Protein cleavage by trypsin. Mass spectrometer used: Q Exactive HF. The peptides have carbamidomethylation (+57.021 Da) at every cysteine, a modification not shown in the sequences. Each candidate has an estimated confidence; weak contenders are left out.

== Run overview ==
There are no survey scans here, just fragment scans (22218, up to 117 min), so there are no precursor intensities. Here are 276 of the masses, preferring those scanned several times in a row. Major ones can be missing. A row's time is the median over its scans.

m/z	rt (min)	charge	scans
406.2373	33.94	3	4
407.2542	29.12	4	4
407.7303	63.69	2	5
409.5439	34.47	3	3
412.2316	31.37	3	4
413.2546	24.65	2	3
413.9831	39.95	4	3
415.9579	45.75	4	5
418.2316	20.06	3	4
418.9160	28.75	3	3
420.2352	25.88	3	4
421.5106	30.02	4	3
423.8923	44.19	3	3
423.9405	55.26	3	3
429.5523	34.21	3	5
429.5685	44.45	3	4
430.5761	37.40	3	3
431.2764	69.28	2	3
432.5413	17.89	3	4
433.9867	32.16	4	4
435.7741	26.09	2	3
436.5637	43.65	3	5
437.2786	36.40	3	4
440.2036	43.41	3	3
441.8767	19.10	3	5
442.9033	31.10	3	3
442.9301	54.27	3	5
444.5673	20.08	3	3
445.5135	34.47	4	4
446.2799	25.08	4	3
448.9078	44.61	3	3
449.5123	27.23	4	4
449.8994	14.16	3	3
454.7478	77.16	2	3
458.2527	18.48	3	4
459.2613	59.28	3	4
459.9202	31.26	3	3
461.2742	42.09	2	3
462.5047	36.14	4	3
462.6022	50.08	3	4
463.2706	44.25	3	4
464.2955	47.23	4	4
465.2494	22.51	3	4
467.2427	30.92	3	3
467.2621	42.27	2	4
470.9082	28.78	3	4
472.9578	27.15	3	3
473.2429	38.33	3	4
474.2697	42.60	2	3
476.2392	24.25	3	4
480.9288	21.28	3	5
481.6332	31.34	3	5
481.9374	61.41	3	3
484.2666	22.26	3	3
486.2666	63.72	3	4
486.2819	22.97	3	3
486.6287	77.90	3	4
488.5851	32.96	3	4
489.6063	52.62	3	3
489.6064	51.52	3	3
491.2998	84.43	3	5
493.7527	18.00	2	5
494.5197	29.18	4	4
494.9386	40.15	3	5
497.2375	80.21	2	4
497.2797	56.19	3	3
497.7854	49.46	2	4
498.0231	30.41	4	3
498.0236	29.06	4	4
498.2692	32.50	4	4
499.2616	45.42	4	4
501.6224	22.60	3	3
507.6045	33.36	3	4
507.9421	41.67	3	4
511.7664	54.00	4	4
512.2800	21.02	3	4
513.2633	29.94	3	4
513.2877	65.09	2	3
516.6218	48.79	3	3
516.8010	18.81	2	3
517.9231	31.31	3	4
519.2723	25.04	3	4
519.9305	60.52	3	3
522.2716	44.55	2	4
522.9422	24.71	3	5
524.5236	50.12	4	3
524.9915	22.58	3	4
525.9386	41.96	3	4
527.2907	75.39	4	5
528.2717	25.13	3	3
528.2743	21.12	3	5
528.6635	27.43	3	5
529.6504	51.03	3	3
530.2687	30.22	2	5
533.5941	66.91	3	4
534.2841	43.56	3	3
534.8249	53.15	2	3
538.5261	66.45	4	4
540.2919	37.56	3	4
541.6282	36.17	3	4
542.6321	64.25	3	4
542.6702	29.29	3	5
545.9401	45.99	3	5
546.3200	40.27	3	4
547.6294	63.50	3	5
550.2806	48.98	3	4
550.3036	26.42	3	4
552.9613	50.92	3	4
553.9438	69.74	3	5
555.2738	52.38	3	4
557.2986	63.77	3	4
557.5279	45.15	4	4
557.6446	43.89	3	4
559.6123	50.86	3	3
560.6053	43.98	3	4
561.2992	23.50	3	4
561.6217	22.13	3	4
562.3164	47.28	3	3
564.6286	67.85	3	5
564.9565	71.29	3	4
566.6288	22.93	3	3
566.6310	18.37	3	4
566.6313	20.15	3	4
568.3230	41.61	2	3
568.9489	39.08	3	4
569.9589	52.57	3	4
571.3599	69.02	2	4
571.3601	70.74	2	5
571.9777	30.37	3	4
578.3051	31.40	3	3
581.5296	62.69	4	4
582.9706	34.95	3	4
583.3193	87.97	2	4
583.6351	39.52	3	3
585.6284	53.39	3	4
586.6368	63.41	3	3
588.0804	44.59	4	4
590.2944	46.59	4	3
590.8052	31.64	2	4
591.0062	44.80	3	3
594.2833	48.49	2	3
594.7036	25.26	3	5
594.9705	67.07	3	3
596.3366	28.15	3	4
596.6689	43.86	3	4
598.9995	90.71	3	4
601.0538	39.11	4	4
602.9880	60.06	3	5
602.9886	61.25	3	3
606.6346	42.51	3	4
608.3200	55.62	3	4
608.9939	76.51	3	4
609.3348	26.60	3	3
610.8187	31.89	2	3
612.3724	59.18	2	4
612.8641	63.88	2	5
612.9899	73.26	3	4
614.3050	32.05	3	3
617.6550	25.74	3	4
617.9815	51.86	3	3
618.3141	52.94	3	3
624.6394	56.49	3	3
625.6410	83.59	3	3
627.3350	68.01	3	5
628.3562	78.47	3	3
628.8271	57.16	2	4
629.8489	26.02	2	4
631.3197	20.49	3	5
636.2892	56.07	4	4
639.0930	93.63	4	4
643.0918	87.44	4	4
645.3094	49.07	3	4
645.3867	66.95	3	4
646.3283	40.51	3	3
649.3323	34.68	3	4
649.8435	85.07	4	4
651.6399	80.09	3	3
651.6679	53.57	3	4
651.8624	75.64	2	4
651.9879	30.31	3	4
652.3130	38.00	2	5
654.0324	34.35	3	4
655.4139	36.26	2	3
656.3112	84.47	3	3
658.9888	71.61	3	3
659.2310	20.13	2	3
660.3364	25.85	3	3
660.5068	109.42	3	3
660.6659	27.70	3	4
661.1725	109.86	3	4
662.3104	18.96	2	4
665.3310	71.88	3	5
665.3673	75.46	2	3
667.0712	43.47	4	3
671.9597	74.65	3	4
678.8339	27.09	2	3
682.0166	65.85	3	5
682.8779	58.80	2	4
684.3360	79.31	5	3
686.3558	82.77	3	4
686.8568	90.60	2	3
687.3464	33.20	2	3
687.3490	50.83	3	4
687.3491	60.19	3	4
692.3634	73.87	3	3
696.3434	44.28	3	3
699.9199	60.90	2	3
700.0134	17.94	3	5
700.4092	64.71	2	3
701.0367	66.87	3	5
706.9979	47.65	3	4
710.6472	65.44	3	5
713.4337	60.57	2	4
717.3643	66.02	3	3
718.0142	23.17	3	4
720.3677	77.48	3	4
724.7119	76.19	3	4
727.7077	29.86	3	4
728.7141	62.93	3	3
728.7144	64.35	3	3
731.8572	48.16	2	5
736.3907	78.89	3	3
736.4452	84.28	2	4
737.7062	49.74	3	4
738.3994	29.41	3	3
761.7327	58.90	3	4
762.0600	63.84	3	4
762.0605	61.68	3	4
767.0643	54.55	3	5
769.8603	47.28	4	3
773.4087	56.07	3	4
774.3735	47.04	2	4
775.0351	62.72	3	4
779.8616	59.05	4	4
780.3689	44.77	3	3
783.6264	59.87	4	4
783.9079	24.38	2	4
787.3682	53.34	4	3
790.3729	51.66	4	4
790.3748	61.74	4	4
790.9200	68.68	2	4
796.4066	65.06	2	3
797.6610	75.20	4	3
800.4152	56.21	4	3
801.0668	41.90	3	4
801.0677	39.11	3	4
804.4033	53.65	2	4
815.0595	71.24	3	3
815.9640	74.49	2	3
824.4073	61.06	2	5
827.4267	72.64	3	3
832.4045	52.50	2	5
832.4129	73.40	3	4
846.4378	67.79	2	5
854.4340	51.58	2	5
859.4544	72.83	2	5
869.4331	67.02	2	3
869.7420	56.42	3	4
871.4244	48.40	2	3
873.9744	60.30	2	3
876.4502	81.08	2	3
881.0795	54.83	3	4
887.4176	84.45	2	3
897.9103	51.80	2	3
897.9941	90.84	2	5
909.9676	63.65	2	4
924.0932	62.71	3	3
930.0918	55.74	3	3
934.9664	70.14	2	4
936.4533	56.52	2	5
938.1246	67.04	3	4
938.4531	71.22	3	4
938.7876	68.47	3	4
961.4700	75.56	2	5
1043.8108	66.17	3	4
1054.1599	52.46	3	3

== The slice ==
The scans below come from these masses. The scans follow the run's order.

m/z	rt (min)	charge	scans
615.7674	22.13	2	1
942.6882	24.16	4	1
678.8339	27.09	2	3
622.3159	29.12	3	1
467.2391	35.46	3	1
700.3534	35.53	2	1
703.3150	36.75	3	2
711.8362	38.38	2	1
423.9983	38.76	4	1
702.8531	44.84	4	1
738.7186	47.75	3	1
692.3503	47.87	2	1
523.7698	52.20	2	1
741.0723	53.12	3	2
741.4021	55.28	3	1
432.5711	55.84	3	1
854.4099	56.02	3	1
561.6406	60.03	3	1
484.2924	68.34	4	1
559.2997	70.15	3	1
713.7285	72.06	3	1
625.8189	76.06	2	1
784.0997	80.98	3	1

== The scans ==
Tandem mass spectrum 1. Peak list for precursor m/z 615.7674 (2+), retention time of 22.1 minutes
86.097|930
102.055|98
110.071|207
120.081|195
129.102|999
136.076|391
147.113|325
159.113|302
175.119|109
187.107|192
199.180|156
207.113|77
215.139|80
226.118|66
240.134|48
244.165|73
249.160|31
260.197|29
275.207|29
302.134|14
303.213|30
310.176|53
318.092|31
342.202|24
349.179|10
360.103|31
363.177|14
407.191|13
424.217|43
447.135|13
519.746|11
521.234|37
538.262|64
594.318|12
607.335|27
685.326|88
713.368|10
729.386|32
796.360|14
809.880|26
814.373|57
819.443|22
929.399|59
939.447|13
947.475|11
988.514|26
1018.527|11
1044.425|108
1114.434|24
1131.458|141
Candidates:
1) VSDDEFNNYK [99%]
Peak assignments:
mz,ion
147.113,y1
310.176,y2
424.217,y3
538.262,y4
685.326,y5
814.373,y6
929.399,y7
1044.425,y8
1131.458,y9
187.107,b2
302.134,b3
129.102,y1-H2O
407.191,y3-NH3
521.234,y4-NH3
796.360,y6-H2O
1114.434,y9-NH3
159.113,a2
318.092,int(SDD)
360.103,int(DDE)
447.135,int(SDDE)
102.055,immonium E
120.081,immonium F
136.076,immonium Y

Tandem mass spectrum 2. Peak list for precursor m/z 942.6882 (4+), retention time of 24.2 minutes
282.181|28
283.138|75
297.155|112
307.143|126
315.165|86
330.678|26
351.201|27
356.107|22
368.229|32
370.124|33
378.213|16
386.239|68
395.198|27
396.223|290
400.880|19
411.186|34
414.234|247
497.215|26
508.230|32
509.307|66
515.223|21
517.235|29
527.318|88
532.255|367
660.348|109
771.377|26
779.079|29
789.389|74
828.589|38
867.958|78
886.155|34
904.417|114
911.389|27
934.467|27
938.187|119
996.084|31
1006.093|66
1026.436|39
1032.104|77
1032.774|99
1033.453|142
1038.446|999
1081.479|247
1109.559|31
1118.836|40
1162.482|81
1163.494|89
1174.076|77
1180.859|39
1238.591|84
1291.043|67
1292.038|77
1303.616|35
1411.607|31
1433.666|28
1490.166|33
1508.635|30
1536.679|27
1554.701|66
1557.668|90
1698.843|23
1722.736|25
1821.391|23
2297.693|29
Candidates:
1) GGLSVIKPPTDEQQQRPQEEEEEEEDEKPQCK isolated at M+1 [55%]
Peak assignments:
mz,ion
307.143,y2
532.255,y4
660.348,y5
330.678,y5 2+
789.389,y6
395.198,y6 2+
904.417,y7
1033.453,y8
517.235,y8 2+
315.165,b4
414.234,b5
527.318,b6
867.958,b16 2+
1109.559,b20 2+
1174.076,b21 2+
1238.591,b22 2+
515.223,y4-NH3
771.377,y6-H2O
508.230,y8-H2O 2+
297.155,b4-H2O
396.223,b5-H2O
509.307,b6-H2O
386.239,a5
938.187,parent-NH3 4+
411.186,int(PPTD)

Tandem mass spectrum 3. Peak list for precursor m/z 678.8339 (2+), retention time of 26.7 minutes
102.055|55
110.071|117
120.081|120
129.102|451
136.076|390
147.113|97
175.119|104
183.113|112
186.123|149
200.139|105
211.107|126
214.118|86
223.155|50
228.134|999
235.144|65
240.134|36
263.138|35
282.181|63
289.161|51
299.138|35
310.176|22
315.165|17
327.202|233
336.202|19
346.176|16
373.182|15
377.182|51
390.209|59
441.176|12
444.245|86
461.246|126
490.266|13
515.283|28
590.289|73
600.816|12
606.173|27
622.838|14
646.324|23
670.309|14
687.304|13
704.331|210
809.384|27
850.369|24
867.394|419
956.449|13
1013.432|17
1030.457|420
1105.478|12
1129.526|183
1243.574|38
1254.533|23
Candidates: not identified

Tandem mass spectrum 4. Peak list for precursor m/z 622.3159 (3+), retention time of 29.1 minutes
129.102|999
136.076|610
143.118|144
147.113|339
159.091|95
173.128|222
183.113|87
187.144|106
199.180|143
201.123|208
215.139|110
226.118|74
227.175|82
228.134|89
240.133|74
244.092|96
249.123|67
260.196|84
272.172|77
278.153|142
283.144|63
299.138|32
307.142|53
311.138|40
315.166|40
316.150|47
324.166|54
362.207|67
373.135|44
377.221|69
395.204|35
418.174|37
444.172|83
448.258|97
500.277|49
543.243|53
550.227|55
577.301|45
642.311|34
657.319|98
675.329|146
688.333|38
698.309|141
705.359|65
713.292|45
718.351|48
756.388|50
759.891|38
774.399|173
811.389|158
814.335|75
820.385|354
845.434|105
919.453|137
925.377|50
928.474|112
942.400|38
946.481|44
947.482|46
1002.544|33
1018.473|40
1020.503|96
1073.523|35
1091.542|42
Candidates:
1) KSDISGSVATVDQEAVMK [99%]
Peak assignments:
mz,ion
147.113,y1
278.153,y2
377.221,y3
448.258,y4
577.301,y5
705.359,y6
820.385,y7
919.453,y8
1020.503,y9
1091.542,y10
675.329,b7
774.399,b8
845.434,b9
946.481,b10
129.102,y1-H2O
688.333,y6-NH3
1073.523,y10-H2O
657.319,b7-H2O
756.388,b8-H2O
928.474,b10-H2O
315.166,int(GSVA)
316.150,int(SDI)
373.135,int(DQE)
444.172,int(DQEA)
947.482,b10 iso1

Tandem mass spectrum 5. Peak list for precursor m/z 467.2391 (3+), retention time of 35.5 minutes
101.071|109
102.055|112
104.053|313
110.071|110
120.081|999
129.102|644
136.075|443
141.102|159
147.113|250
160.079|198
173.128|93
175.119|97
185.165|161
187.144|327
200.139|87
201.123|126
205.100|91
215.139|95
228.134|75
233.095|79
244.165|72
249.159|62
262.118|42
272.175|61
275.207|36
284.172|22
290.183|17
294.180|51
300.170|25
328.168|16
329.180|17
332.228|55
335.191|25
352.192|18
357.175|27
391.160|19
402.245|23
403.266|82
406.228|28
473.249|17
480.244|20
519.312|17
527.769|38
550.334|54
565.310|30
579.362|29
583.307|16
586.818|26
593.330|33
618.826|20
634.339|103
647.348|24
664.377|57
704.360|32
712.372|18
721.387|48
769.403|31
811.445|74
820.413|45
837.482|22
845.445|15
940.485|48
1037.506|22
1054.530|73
Candidates:
1) MTINEFNFAGKK [99%]
Peak assignments:
mz,ion
147.113,y1
275.207,y2
332.228,y3
403.266,y4
550.334,y5
664.377,y6
811.445,y7
406.228,y7 2+
940.485,y8
1054.530,y9
527.769,y9 2+
233.095,b2
129.102,y1-H2O
647.348,y6-NH3
1037.506,y9-NH3
328.168,b3-H2O
205.100,a2
329.180,int(TIN)
357.175,int(INE)
391.160,int(NEF)
102.055,immonium E
104.053,immonium M
120.081,immonium F

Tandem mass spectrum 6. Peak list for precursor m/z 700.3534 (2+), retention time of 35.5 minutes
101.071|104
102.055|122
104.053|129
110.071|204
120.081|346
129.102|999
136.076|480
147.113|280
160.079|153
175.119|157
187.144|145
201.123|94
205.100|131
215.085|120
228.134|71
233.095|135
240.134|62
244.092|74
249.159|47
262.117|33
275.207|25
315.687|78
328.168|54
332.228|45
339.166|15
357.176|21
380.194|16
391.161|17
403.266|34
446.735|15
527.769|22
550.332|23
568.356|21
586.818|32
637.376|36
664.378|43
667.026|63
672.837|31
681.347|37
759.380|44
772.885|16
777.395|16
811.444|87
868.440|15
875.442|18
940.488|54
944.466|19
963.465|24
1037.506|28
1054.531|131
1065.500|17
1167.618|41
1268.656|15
Same neutral mass as scan 5, at another charge and at about the same time. Recurring here: scan 5's y3, y4, y5, y6, y7, y8, y9 and y9 2+.
Candidates:
1) MTINEFNFAGKK [99%]
Peak assignments:
mz,ion
147.113,y1
275.207,y2
332.228,y3
403.266,y4
550.332,y5
664.378,y6
811.444,y7
940.488,y8
1054.531,y9
527.769,y9 2+
1167.618,y10
1268.656,y11
233.095,b2
129.102,y1-H2O
1037.506,y9-NH3
215.085,b2-H2O
328.168,b3-H2O
205.100,a2
339.166,int(INE-H2O)
357.176,int(INE)
391.161,int(NEF)
102.055,immonium E
104.053,immonium M
120.081,immonium F

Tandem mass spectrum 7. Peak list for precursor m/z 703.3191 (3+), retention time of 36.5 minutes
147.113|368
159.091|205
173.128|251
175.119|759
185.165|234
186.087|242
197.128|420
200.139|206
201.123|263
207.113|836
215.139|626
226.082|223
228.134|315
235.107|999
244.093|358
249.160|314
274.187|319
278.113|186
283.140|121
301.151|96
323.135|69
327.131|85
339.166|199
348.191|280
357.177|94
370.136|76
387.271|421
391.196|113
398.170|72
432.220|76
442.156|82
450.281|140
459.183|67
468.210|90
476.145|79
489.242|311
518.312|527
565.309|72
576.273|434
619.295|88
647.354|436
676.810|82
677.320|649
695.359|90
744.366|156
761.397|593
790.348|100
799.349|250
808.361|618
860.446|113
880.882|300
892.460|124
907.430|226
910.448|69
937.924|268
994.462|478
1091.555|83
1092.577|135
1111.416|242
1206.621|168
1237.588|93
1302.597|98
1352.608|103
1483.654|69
Candidates:
1) YALYNMDDKSVMTSGGAER [99%]
Peak assignments:
mz,ion
175.119,y1
432.220,y4
489.242,y5
576.273,y6
677.320,y7
339.166,y7 2+
808.361,y8
907.430,y9
994.462,y10
1237.588,y12
619.295,y12 2+
1352.608,y13
676.810,y13 2+
1483.654,y14
799.349,y15 2+
880.882,y16 2+
235.107,b2
348.191,b3
790.348,y8-H2O
207.113,a2
186.087,int(GGA)
278.113,int(YN)
391.196,int(LYN)
476.145,int(NMDD)

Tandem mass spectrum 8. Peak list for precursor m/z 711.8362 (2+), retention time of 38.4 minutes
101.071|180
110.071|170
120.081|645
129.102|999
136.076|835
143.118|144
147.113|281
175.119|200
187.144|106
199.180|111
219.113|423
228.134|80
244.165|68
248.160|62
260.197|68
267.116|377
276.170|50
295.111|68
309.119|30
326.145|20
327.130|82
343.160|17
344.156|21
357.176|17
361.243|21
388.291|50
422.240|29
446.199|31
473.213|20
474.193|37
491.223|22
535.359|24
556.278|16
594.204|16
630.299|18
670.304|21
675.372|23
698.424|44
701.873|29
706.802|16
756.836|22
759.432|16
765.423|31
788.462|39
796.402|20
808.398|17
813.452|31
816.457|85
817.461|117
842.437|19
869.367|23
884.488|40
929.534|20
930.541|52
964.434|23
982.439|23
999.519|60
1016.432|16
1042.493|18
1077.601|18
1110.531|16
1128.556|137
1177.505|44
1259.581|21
Candidates:
1) YMEDADYFKIK [99%]
Peak assignments:
mz,ion
147.113,y1
260.197,y2
388.291,y3
535.359,y4
698.424,y5
813.452,y6
884.488,y7
999.519,y8
1128.556,y9
630.299,y10 2+
295.111,b2
129.102,y1-H2O
267.116,a2
276.170,int(FK)
120.081,immonium F
136.076,immonium Y
Apparently also in the isolation window: QTNFIGGGVNAITK, 2+, precursor 710.39. Ions: y2 248.160, b3 344.156, y3 361.243, b4 491.223, y8 759.432, y9 816.457

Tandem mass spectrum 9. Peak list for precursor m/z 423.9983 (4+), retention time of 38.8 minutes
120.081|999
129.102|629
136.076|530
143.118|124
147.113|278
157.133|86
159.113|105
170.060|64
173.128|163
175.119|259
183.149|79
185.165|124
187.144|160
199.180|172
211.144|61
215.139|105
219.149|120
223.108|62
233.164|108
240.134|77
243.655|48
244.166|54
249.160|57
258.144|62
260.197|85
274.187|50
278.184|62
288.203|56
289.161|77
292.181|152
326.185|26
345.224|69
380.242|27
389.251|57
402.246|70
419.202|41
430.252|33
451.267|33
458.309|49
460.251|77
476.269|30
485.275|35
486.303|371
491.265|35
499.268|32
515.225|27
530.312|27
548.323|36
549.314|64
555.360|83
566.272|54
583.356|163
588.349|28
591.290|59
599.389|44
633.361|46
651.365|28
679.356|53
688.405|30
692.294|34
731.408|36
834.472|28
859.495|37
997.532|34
Candidates:
1) KKFETLSYLPPLTR [99%]
Peak assignments:
mz,ion
175.119,y1
389.251,y3
486.303,y4
243.655,y4 2+
583.356,y5
292.181,y5 2+
859.495,y7
430.252,y7 2+
530.312,y9 2+
129.102,b2 2+
834.472,b7
997.532,b8
499.268,b8 2+
183.149,int(LP-CO)
187.144,int(TL-CO)
211.144,int(LP)
215.139,int(TL)
120.081,immonium F
136.076,immonium Y

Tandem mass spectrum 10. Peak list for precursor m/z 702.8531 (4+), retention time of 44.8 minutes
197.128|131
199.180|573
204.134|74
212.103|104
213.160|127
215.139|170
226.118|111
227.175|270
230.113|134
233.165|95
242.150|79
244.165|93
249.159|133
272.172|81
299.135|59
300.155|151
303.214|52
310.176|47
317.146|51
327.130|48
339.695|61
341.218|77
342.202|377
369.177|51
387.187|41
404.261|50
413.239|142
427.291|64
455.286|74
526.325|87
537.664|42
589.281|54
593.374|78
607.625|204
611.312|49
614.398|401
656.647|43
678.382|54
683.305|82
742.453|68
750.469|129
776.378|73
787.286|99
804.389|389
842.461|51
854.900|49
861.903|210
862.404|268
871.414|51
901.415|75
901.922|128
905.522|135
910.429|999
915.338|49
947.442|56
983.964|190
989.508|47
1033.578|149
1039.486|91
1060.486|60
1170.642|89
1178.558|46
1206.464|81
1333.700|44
Candidates:
1) IIDIASTQFPDGGCYHQYQPLTKR [99%]
Peak assignments:
mz,ion
303.214,y2
404.261,y3
614.398,y5
742.453,y6
905.522,y7
1033.578,y8
1170.642,y9
1333.700,y10
804.389,y13 2+
861.903,y14 2+
910.429,y15 2+
983.964,y16 2+
227.175,b2
342.202,b3
455.286,b4
526.325,b5
842.461,b8
901.922,y15-NH3 2+
1039.486,y17-NH3 2+
199.180,a2
427.291,a4
197.128,int(LT-H2O)
212.103,int(TQ-H2O)
215.139,int(LT)
226.118,int(QP)
230.113,int(TQ)
299.135,int(STQ-H2O)
300.155,int(DIA)
317.146,int(STQ)
327.130,int(PDGG)
387.187,int(DIAS)
413.239,int(IDIA)
862.404,y14 2+ iso1

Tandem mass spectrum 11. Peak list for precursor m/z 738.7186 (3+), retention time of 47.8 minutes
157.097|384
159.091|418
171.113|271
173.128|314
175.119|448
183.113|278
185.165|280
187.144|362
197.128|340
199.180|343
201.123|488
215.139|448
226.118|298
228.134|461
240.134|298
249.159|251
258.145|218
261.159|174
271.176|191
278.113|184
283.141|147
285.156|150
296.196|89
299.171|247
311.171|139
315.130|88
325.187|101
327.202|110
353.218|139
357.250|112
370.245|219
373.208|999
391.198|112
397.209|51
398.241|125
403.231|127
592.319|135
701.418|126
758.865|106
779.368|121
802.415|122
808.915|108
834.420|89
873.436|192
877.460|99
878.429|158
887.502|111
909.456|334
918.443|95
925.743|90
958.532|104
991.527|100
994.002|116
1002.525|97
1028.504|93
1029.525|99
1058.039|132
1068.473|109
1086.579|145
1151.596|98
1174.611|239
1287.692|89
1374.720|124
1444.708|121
Candidates:
1) VGAGLAENQSLSEAWSKIPEK [99%]
Peak assignments:
mz,ion
373.208,y3
701.418,y6
887.502,y7
958.532,y8
1174.611,y10
1287.692,y11
1374.720,y12
808.915,y14 2+
873.436,y15 2+
994.002,y18 2+
1029.525,y19 2+
1058.039,y20 2+
157.097,b2
228.134,b3
285.156,b4
398.241,b5
258.145,y2-H2O
370.245,a5
299.171,int(GAGL)
315.130,int(AEN)
159.091,immonium W

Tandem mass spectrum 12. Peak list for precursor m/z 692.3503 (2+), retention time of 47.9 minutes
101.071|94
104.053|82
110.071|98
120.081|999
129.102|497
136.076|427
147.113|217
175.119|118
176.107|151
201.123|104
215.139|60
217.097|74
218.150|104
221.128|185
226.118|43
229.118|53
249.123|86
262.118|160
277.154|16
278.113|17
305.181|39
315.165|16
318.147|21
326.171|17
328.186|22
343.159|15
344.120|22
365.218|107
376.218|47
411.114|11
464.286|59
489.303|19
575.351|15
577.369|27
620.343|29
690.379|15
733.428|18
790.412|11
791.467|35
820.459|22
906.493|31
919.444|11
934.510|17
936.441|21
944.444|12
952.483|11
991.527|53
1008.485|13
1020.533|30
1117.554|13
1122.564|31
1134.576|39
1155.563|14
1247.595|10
Candidates: not identified

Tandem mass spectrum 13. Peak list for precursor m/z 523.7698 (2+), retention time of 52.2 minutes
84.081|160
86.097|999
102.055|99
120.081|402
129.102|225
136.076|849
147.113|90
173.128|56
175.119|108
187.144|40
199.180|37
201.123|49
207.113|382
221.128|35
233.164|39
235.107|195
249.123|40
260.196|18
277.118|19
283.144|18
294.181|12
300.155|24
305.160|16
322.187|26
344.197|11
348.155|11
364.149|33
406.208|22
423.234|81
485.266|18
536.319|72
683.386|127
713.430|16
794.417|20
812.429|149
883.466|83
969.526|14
Candidates:
1) YAEFLTFR [99%]
Peak assignments:
mz,ion
175.119,y1
322.187,y2
423.234,y3
536.319,y4
683.386,y5
812.429,y6
883.466,y7
235.107,b2
364.149,b3
305.160,y2-NH3
406.208,y3-NH3
794.417,y6-H2O
207.113,a2
221.128,int(TF-CO)
249.123,int(TF)
277.118,int(EF)
348.155,int(AEF)
86.097,immonium L/I
102.055,immonium E
120.081,immonium F
136.076,immonium Y

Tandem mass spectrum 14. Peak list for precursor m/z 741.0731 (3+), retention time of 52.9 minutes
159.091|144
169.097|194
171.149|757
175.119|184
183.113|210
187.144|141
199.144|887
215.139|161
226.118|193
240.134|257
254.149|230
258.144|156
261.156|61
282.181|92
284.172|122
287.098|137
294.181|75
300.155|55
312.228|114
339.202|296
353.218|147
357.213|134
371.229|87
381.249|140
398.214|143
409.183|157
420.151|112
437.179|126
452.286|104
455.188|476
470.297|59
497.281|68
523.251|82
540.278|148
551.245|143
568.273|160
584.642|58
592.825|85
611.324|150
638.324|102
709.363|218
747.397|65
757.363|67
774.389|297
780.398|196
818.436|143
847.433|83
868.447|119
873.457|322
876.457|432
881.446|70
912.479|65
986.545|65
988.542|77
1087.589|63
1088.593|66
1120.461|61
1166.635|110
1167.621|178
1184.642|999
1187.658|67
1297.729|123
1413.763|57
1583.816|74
Candidates:
1) VVISAPAGNDLPTIVYNVNHK [99%]
Peak assignments:
mz,ion
284.172,y2
398.214,y3
497.281,y4
611.324,y5
774.389,y6
873.457,y7
986.545,y8
1087.589,y9
1184.642,y10
592.825,y10 2+
1297.729,y11
1583.816,y14
876.457,y16 2+
199.144,b2
312.228,b3
470.297,b5
757.363,y6-NH3
1166.635,y10-H2O
1167.621,y10-NH3
381.249,b4-H2O
452.286,b5-H2O
171.149,a2
169.097,int(AP)
187.144,int(TI-CO)
215.139,int(TI)
226.118,int(PAG)
240.134,int(APA)
287.098,int(GND)
371.229,int(VISA)
455.188,int(PAGND)
568.273,int(PAGNDL)
1088.593,y9 iso1

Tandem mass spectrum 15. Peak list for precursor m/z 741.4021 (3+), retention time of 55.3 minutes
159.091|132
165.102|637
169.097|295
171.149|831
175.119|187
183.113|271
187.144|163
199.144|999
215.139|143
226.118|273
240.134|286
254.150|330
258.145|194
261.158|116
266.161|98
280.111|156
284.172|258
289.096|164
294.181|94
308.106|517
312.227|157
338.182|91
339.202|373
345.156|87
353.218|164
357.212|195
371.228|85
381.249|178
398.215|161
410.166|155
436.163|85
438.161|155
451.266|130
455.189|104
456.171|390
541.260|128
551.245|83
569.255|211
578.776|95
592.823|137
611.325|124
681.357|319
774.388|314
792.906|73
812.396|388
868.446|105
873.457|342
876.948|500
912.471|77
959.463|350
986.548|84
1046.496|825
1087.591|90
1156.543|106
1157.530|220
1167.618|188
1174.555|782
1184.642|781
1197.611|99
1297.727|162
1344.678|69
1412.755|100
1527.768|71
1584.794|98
Relative to scan 14, this peptide measures about 0.99 Da heavier. Shared peaks include scan 14's y5, y6, y7, y8, y9, y10, y10 2+ and y11. Shifted by that mass, divided by the ion's charge: scan 14's y14 to 1584.794, y16 2+ to 876.948.
Candidates:
1) VVISAPAGN(deam)DLPTIVYNVNHK [98%]
Peak assignments:
mz,ion
284.172,y2
398.215,y3
611.325,y5
774.388,y6
873.457,y7
986.548,y8
1087.591,y9
1184.642,y10
592.823,y10 2+
1297.727,y11
1412.755,y12
1527.768,y13
1584.794,y14
792.906,y14 2+
876.948,y16 2+
912.471,y17 2+
199.144,b2
312.227,b3
266.161,y2-H2O
1167.618,y10-NH3
381.249,b4-H2O
171.149,a2
226.118,int(PAG)
240.134,int(APA)
371.228,int(VISA)
456.171,int(PAGN(deam)D)
569.255,int(PAGN(deam)DL)

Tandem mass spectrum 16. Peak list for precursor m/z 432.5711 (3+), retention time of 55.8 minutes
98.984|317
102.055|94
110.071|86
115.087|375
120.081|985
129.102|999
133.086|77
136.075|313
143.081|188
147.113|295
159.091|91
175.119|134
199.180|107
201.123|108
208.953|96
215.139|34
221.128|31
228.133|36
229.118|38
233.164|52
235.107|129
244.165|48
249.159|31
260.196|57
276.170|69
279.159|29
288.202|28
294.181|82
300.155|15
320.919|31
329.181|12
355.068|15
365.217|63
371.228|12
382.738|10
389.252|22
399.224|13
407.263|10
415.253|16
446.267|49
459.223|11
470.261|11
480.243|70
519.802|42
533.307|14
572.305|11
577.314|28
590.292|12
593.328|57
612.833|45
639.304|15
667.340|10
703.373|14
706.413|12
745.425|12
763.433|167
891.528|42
Candidates:
1) AADFKGIIDAFK [99%]
Peak assignments:
mz,ion
147.113,y1
294.181,y2
365.217,y3
480.243,y4
593.328,y5
706.413,y6
763.433,y7
891.528,y8
446.267,y8 2+
519.802,y9 2+
577.314,y10 2+
612.833,y11 2+
143.081,b2
590.292,b6
703.373,b7
129.102,y1-H2O
276.170,y2-H2O
745.425,y7-H2O
115.087,a2
201.123,int(ID-CO)
229.118,int(ID)
300.155,int(IDA)
399.224,int(GIID)
120.081,immonium F

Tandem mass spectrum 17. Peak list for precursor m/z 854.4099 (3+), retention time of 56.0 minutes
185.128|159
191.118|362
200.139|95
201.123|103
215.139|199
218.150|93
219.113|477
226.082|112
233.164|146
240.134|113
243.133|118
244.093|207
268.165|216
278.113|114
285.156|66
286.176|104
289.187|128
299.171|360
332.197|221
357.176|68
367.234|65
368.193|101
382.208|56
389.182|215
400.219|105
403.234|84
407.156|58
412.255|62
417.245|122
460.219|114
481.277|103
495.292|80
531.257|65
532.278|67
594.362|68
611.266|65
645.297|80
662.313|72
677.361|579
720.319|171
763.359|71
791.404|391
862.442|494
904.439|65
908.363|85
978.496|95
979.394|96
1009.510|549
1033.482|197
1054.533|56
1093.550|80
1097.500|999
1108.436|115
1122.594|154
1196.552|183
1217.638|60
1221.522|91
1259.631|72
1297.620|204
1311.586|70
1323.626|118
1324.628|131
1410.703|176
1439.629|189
Candidates:
1) AFIAEKEDEYNELFANPYQAAK [99%]
Peak assignments:
mz,ion
218.150,y2
289.187,y3
417.245,y4
677.361,y6
791.404,y7
862.442,y8
1009.510,y9
1122.594,y10
219.113,b2
332.197,b3
403.234,b4
532.278,b5
904.439,b8
1033.482,b9
1196.552,b10
1439.629,b12
720.319,b12 2+
200.139,y2-H2O
201.123,y2-NH3
400.219,y4-NH3
191.118,a2
185.128,int(IA)
215.139,int(EL-CO)
226.082,int(NE-H2O)
243.133,int(EL)
244.093,int(NE)
278.113,int(YN)
357.176,int(NEL)
389.182,int(PYQ)
407.156,int(EYN)
460.219,int(PYQA)
531.257,int(PYQAA)

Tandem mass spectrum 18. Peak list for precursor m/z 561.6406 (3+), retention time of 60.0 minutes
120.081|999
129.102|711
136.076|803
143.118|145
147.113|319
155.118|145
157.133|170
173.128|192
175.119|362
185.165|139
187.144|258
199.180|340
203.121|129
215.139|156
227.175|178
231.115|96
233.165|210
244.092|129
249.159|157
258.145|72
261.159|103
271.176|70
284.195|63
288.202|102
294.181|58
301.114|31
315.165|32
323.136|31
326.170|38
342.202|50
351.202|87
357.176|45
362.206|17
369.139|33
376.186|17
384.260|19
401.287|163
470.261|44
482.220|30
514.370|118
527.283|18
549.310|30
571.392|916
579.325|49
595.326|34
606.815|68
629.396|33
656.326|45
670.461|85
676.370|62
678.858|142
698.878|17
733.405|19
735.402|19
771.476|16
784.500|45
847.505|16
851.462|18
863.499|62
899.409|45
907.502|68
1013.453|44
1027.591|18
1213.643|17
Candidates:
1) ILDEGQAGDNVGLLLR [99%]
Peak assignments:
mz,ion
175.119,y1
288.202,y2
401.287,y3
514.370,y4
571.392,y5
670.461,y6
784.500,y7
1027.591,y10
227.175,b2
342.202,b3
656.326,b6
899.409,b9
1013.453,b10
271.176,y2-NH3
384.260,y3-NH3
199.180,a2
244.092,int(AGD)
284.195,int(GLL)

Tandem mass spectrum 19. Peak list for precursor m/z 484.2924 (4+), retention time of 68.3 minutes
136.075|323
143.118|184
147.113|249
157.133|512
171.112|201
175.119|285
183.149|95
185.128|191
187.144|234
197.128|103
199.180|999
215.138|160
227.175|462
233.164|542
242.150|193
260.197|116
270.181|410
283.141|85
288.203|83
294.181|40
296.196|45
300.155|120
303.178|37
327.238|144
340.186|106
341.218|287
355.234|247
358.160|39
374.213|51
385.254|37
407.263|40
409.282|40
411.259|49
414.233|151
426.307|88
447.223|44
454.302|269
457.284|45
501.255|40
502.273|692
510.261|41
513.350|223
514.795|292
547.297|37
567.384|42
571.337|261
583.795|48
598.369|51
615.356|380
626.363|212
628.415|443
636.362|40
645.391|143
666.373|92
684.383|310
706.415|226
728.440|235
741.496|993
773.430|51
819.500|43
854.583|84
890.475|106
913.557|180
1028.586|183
Candidates:
1) AIGLVIPELN(deam)GKLIGAAQR [99%]
Peak assignments:
mz,ion
175.119,y1
303.178,y2
374.213,y3
502.273,y5
615.356,y6
728.440,y7
913.557,y9
457.284,y9 2+
1028.586,y10
514.795,y10 2+
571.337,y11 2+
684.383,y13 2+
185.128,b2
242.150,b3
355.234,b4
454.302,b5
567.384,b6
157.133,a2
327.238,a4
426.307,a5
270.181,int(GLV)
340.186,int(IPE)
358.160,int(ELN(deam))
414.233,int(LN(deam)GK)

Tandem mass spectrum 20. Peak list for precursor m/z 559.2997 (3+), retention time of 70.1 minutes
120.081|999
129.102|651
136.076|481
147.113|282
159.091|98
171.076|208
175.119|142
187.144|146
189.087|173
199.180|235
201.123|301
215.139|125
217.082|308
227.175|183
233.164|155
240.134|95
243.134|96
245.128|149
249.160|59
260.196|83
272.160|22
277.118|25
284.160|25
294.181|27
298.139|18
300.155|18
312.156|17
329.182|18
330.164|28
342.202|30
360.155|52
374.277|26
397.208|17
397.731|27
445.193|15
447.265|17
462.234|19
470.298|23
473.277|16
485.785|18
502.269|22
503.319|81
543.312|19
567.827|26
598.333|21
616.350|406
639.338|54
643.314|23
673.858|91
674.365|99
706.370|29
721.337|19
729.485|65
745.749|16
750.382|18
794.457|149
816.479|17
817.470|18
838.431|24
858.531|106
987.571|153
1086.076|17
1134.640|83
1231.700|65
Candidates:
1) TDIDPFEEIIEKVK [99%]
Peak assignments:
mz,ion
147.113,y1
374.277,y3
503.319,y4
729.485,y6
858.531,y7
987.571,y8
1134.640,y9
567.827,y9 2+
1231.700,y10
616.350,y10 2+
673.858,y11 2+
217.082,b2
330.164,b3
445.193,b4
129.102,y1-H2O
312.156,b3-H2O
189.087,a2
199.180,int(II-CO)
215.139,int(EI-CO)
227.175,int(II)
243.134,int(EI)
245.128,int(PF)
277.118,int(FE)
360.155,int(DPF)
470.298,int(IEKV)
120.081,immonium F
674.365,y11 2+ iso1

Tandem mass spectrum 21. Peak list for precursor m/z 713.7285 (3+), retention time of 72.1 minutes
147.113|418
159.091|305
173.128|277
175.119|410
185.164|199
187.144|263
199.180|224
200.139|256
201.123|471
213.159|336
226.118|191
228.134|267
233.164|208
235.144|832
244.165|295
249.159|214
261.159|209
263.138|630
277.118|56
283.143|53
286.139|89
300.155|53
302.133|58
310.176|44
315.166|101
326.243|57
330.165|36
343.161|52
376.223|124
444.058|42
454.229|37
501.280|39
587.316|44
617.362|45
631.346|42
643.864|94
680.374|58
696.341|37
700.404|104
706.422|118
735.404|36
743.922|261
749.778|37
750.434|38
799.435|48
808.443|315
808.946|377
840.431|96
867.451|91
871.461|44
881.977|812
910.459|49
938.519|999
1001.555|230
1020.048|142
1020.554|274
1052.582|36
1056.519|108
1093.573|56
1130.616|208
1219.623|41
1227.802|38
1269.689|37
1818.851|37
Candidates:
1) VYLFESLRPTPEISFAIR isolated at M+1 [99%]
Peak assignments:
mz,ion
175.119,y1
706.422,y6
1130.616,y10
643.864,y11 2+
700.404,y12 2+
743.922,y13 2+
808.443,y14 2+
881.977,y15 2+
938.519,y16 2+
1020.048,y17 2+
680.374,y17 3+
263.138,b2
376.223,b3
1269.689,y11-NH3
735.404,y13-NH3 2+
799.435,y14-H2O 2+
235.144,a2
173.128,int(SL-CO)
201.123,int(SL)
233.164,int(LF-CO)
261.159,int(LF)
277.118,int(FE)
330.165,int(ESL)
808.946,y14 2+ iso1
1020.554,y17 2+ iso1

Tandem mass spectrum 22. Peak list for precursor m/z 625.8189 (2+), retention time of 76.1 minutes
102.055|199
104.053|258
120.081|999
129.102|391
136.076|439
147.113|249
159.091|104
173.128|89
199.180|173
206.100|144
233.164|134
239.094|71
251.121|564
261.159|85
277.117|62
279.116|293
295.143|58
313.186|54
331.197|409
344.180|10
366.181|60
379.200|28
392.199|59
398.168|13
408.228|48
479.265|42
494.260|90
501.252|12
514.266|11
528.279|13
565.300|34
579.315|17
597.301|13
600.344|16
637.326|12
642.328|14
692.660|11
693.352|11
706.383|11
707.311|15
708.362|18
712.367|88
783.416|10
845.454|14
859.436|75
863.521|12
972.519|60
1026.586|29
Candidates:
1) MFLFFAYPSK [99%]
Peak assignments:
mz,ion
147.113,y1
331.197,y3
494.260,y4
565.300,y5
712.367,y6
859.436,y7
972.519,y8
279.116,b2
392.199,b3
129.102,y1-H2O
313.186,y3-H2O
251.121,a2
233.164,int(FL-CO)
261.159,int(FL)
295.143,int(FF)
366.181,int(FFA)
408.228,int(FLF)
479.265,int(LFFA)
104.053,immonium M
120.081,immonium F
136.076,immonium Y

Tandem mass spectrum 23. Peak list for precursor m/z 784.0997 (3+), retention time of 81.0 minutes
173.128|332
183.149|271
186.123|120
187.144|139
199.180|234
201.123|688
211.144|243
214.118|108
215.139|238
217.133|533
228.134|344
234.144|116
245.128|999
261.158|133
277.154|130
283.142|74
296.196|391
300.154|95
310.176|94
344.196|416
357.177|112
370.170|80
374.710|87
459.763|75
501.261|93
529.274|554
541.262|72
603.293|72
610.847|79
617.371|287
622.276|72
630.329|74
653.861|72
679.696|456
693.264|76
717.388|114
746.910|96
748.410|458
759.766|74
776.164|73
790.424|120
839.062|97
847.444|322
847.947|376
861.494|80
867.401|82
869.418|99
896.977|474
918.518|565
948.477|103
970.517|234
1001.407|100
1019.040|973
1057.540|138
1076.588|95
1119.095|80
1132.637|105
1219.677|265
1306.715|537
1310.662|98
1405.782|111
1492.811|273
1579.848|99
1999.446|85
Candidates:
1) ISLPFVNSSVSSLTGLMSNIRK [99%]
Peak assignments:
mz,ion
617.371,y5
748.410,y6
374.710,y6 2+
861.494,y7
918.518,y8
459.763,y8 2+
1132.637,y10
1219.677,y11
1306.715,y12
653.861,y12 2+
1405.782,y13
1492.811,y14
746.910,y14 2+
1579.848,y15
790.424,y15 2+
847.444,y16 2+
896.977,y17 2+
970.517,y18 2+
1019.040,y19 2+
679.696,y19 3+
717.388,y20 3+
1119.095,y21 2+
201.123,b2
296.196,b3-H2O
173.128,a2
183.149,int(LP-CO)
186.123,int(VN-CO)
187.144,int(LT-CO)
211.144,int(LP)
214.118,int(VN)
215.139,int(LT)
217.133,int(PF-CO)
228.134,int(NI)
245.128,int(PF)
344.196,int(PFV)
847.947,y16 2+ iso1

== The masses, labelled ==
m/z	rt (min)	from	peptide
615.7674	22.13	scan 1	VSDDEFNNYK
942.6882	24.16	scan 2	GGLSVIKPPTDEQQQRPQEEEEEEEDEKPQCK isolated at M+1 (uncertain)
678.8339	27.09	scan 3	unknown
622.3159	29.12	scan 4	KSDISGSVATVDQEAVMK
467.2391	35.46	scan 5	MTINEFNFAGKK
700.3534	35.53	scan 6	MTINEFNFAGKK
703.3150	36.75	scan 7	YALYNMDDKSVMTSGGAER
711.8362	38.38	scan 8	YMEDADYFKIK
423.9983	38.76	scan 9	KKFETLSYLPPLTR
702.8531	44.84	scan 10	IIDIASTQFPDGGCYHQYQPLTKR
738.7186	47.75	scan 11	VGAGLAENQSLSEAWSKIPEK
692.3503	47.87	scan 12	unknown
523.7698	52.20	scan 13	YAEFLTFR
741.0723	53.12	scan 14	VVISAPAGNDLPTIVYNVNHK
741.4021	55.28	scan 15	VVISAPAGN(deam)DLPTIVYNVNHK
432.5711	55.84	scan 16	AADFKGIIDAFK
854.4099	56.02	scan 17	AFIAEKEDEYNELFANPYQAAK
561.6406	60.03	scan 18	ILDEGQAGDNVGLLLR
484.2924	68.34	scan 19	AIGLVIPELN(deam)GKLIGAAQR
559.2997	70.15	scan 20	TDIDPFEEIIEKVK
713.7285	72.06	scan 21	VYLFESLRPTPEISFAIR isolated at M+1
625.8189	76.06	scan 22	MFLFFAYPSK
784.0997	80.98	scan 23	ISLPFVNSSVSSLTGLMSNIRK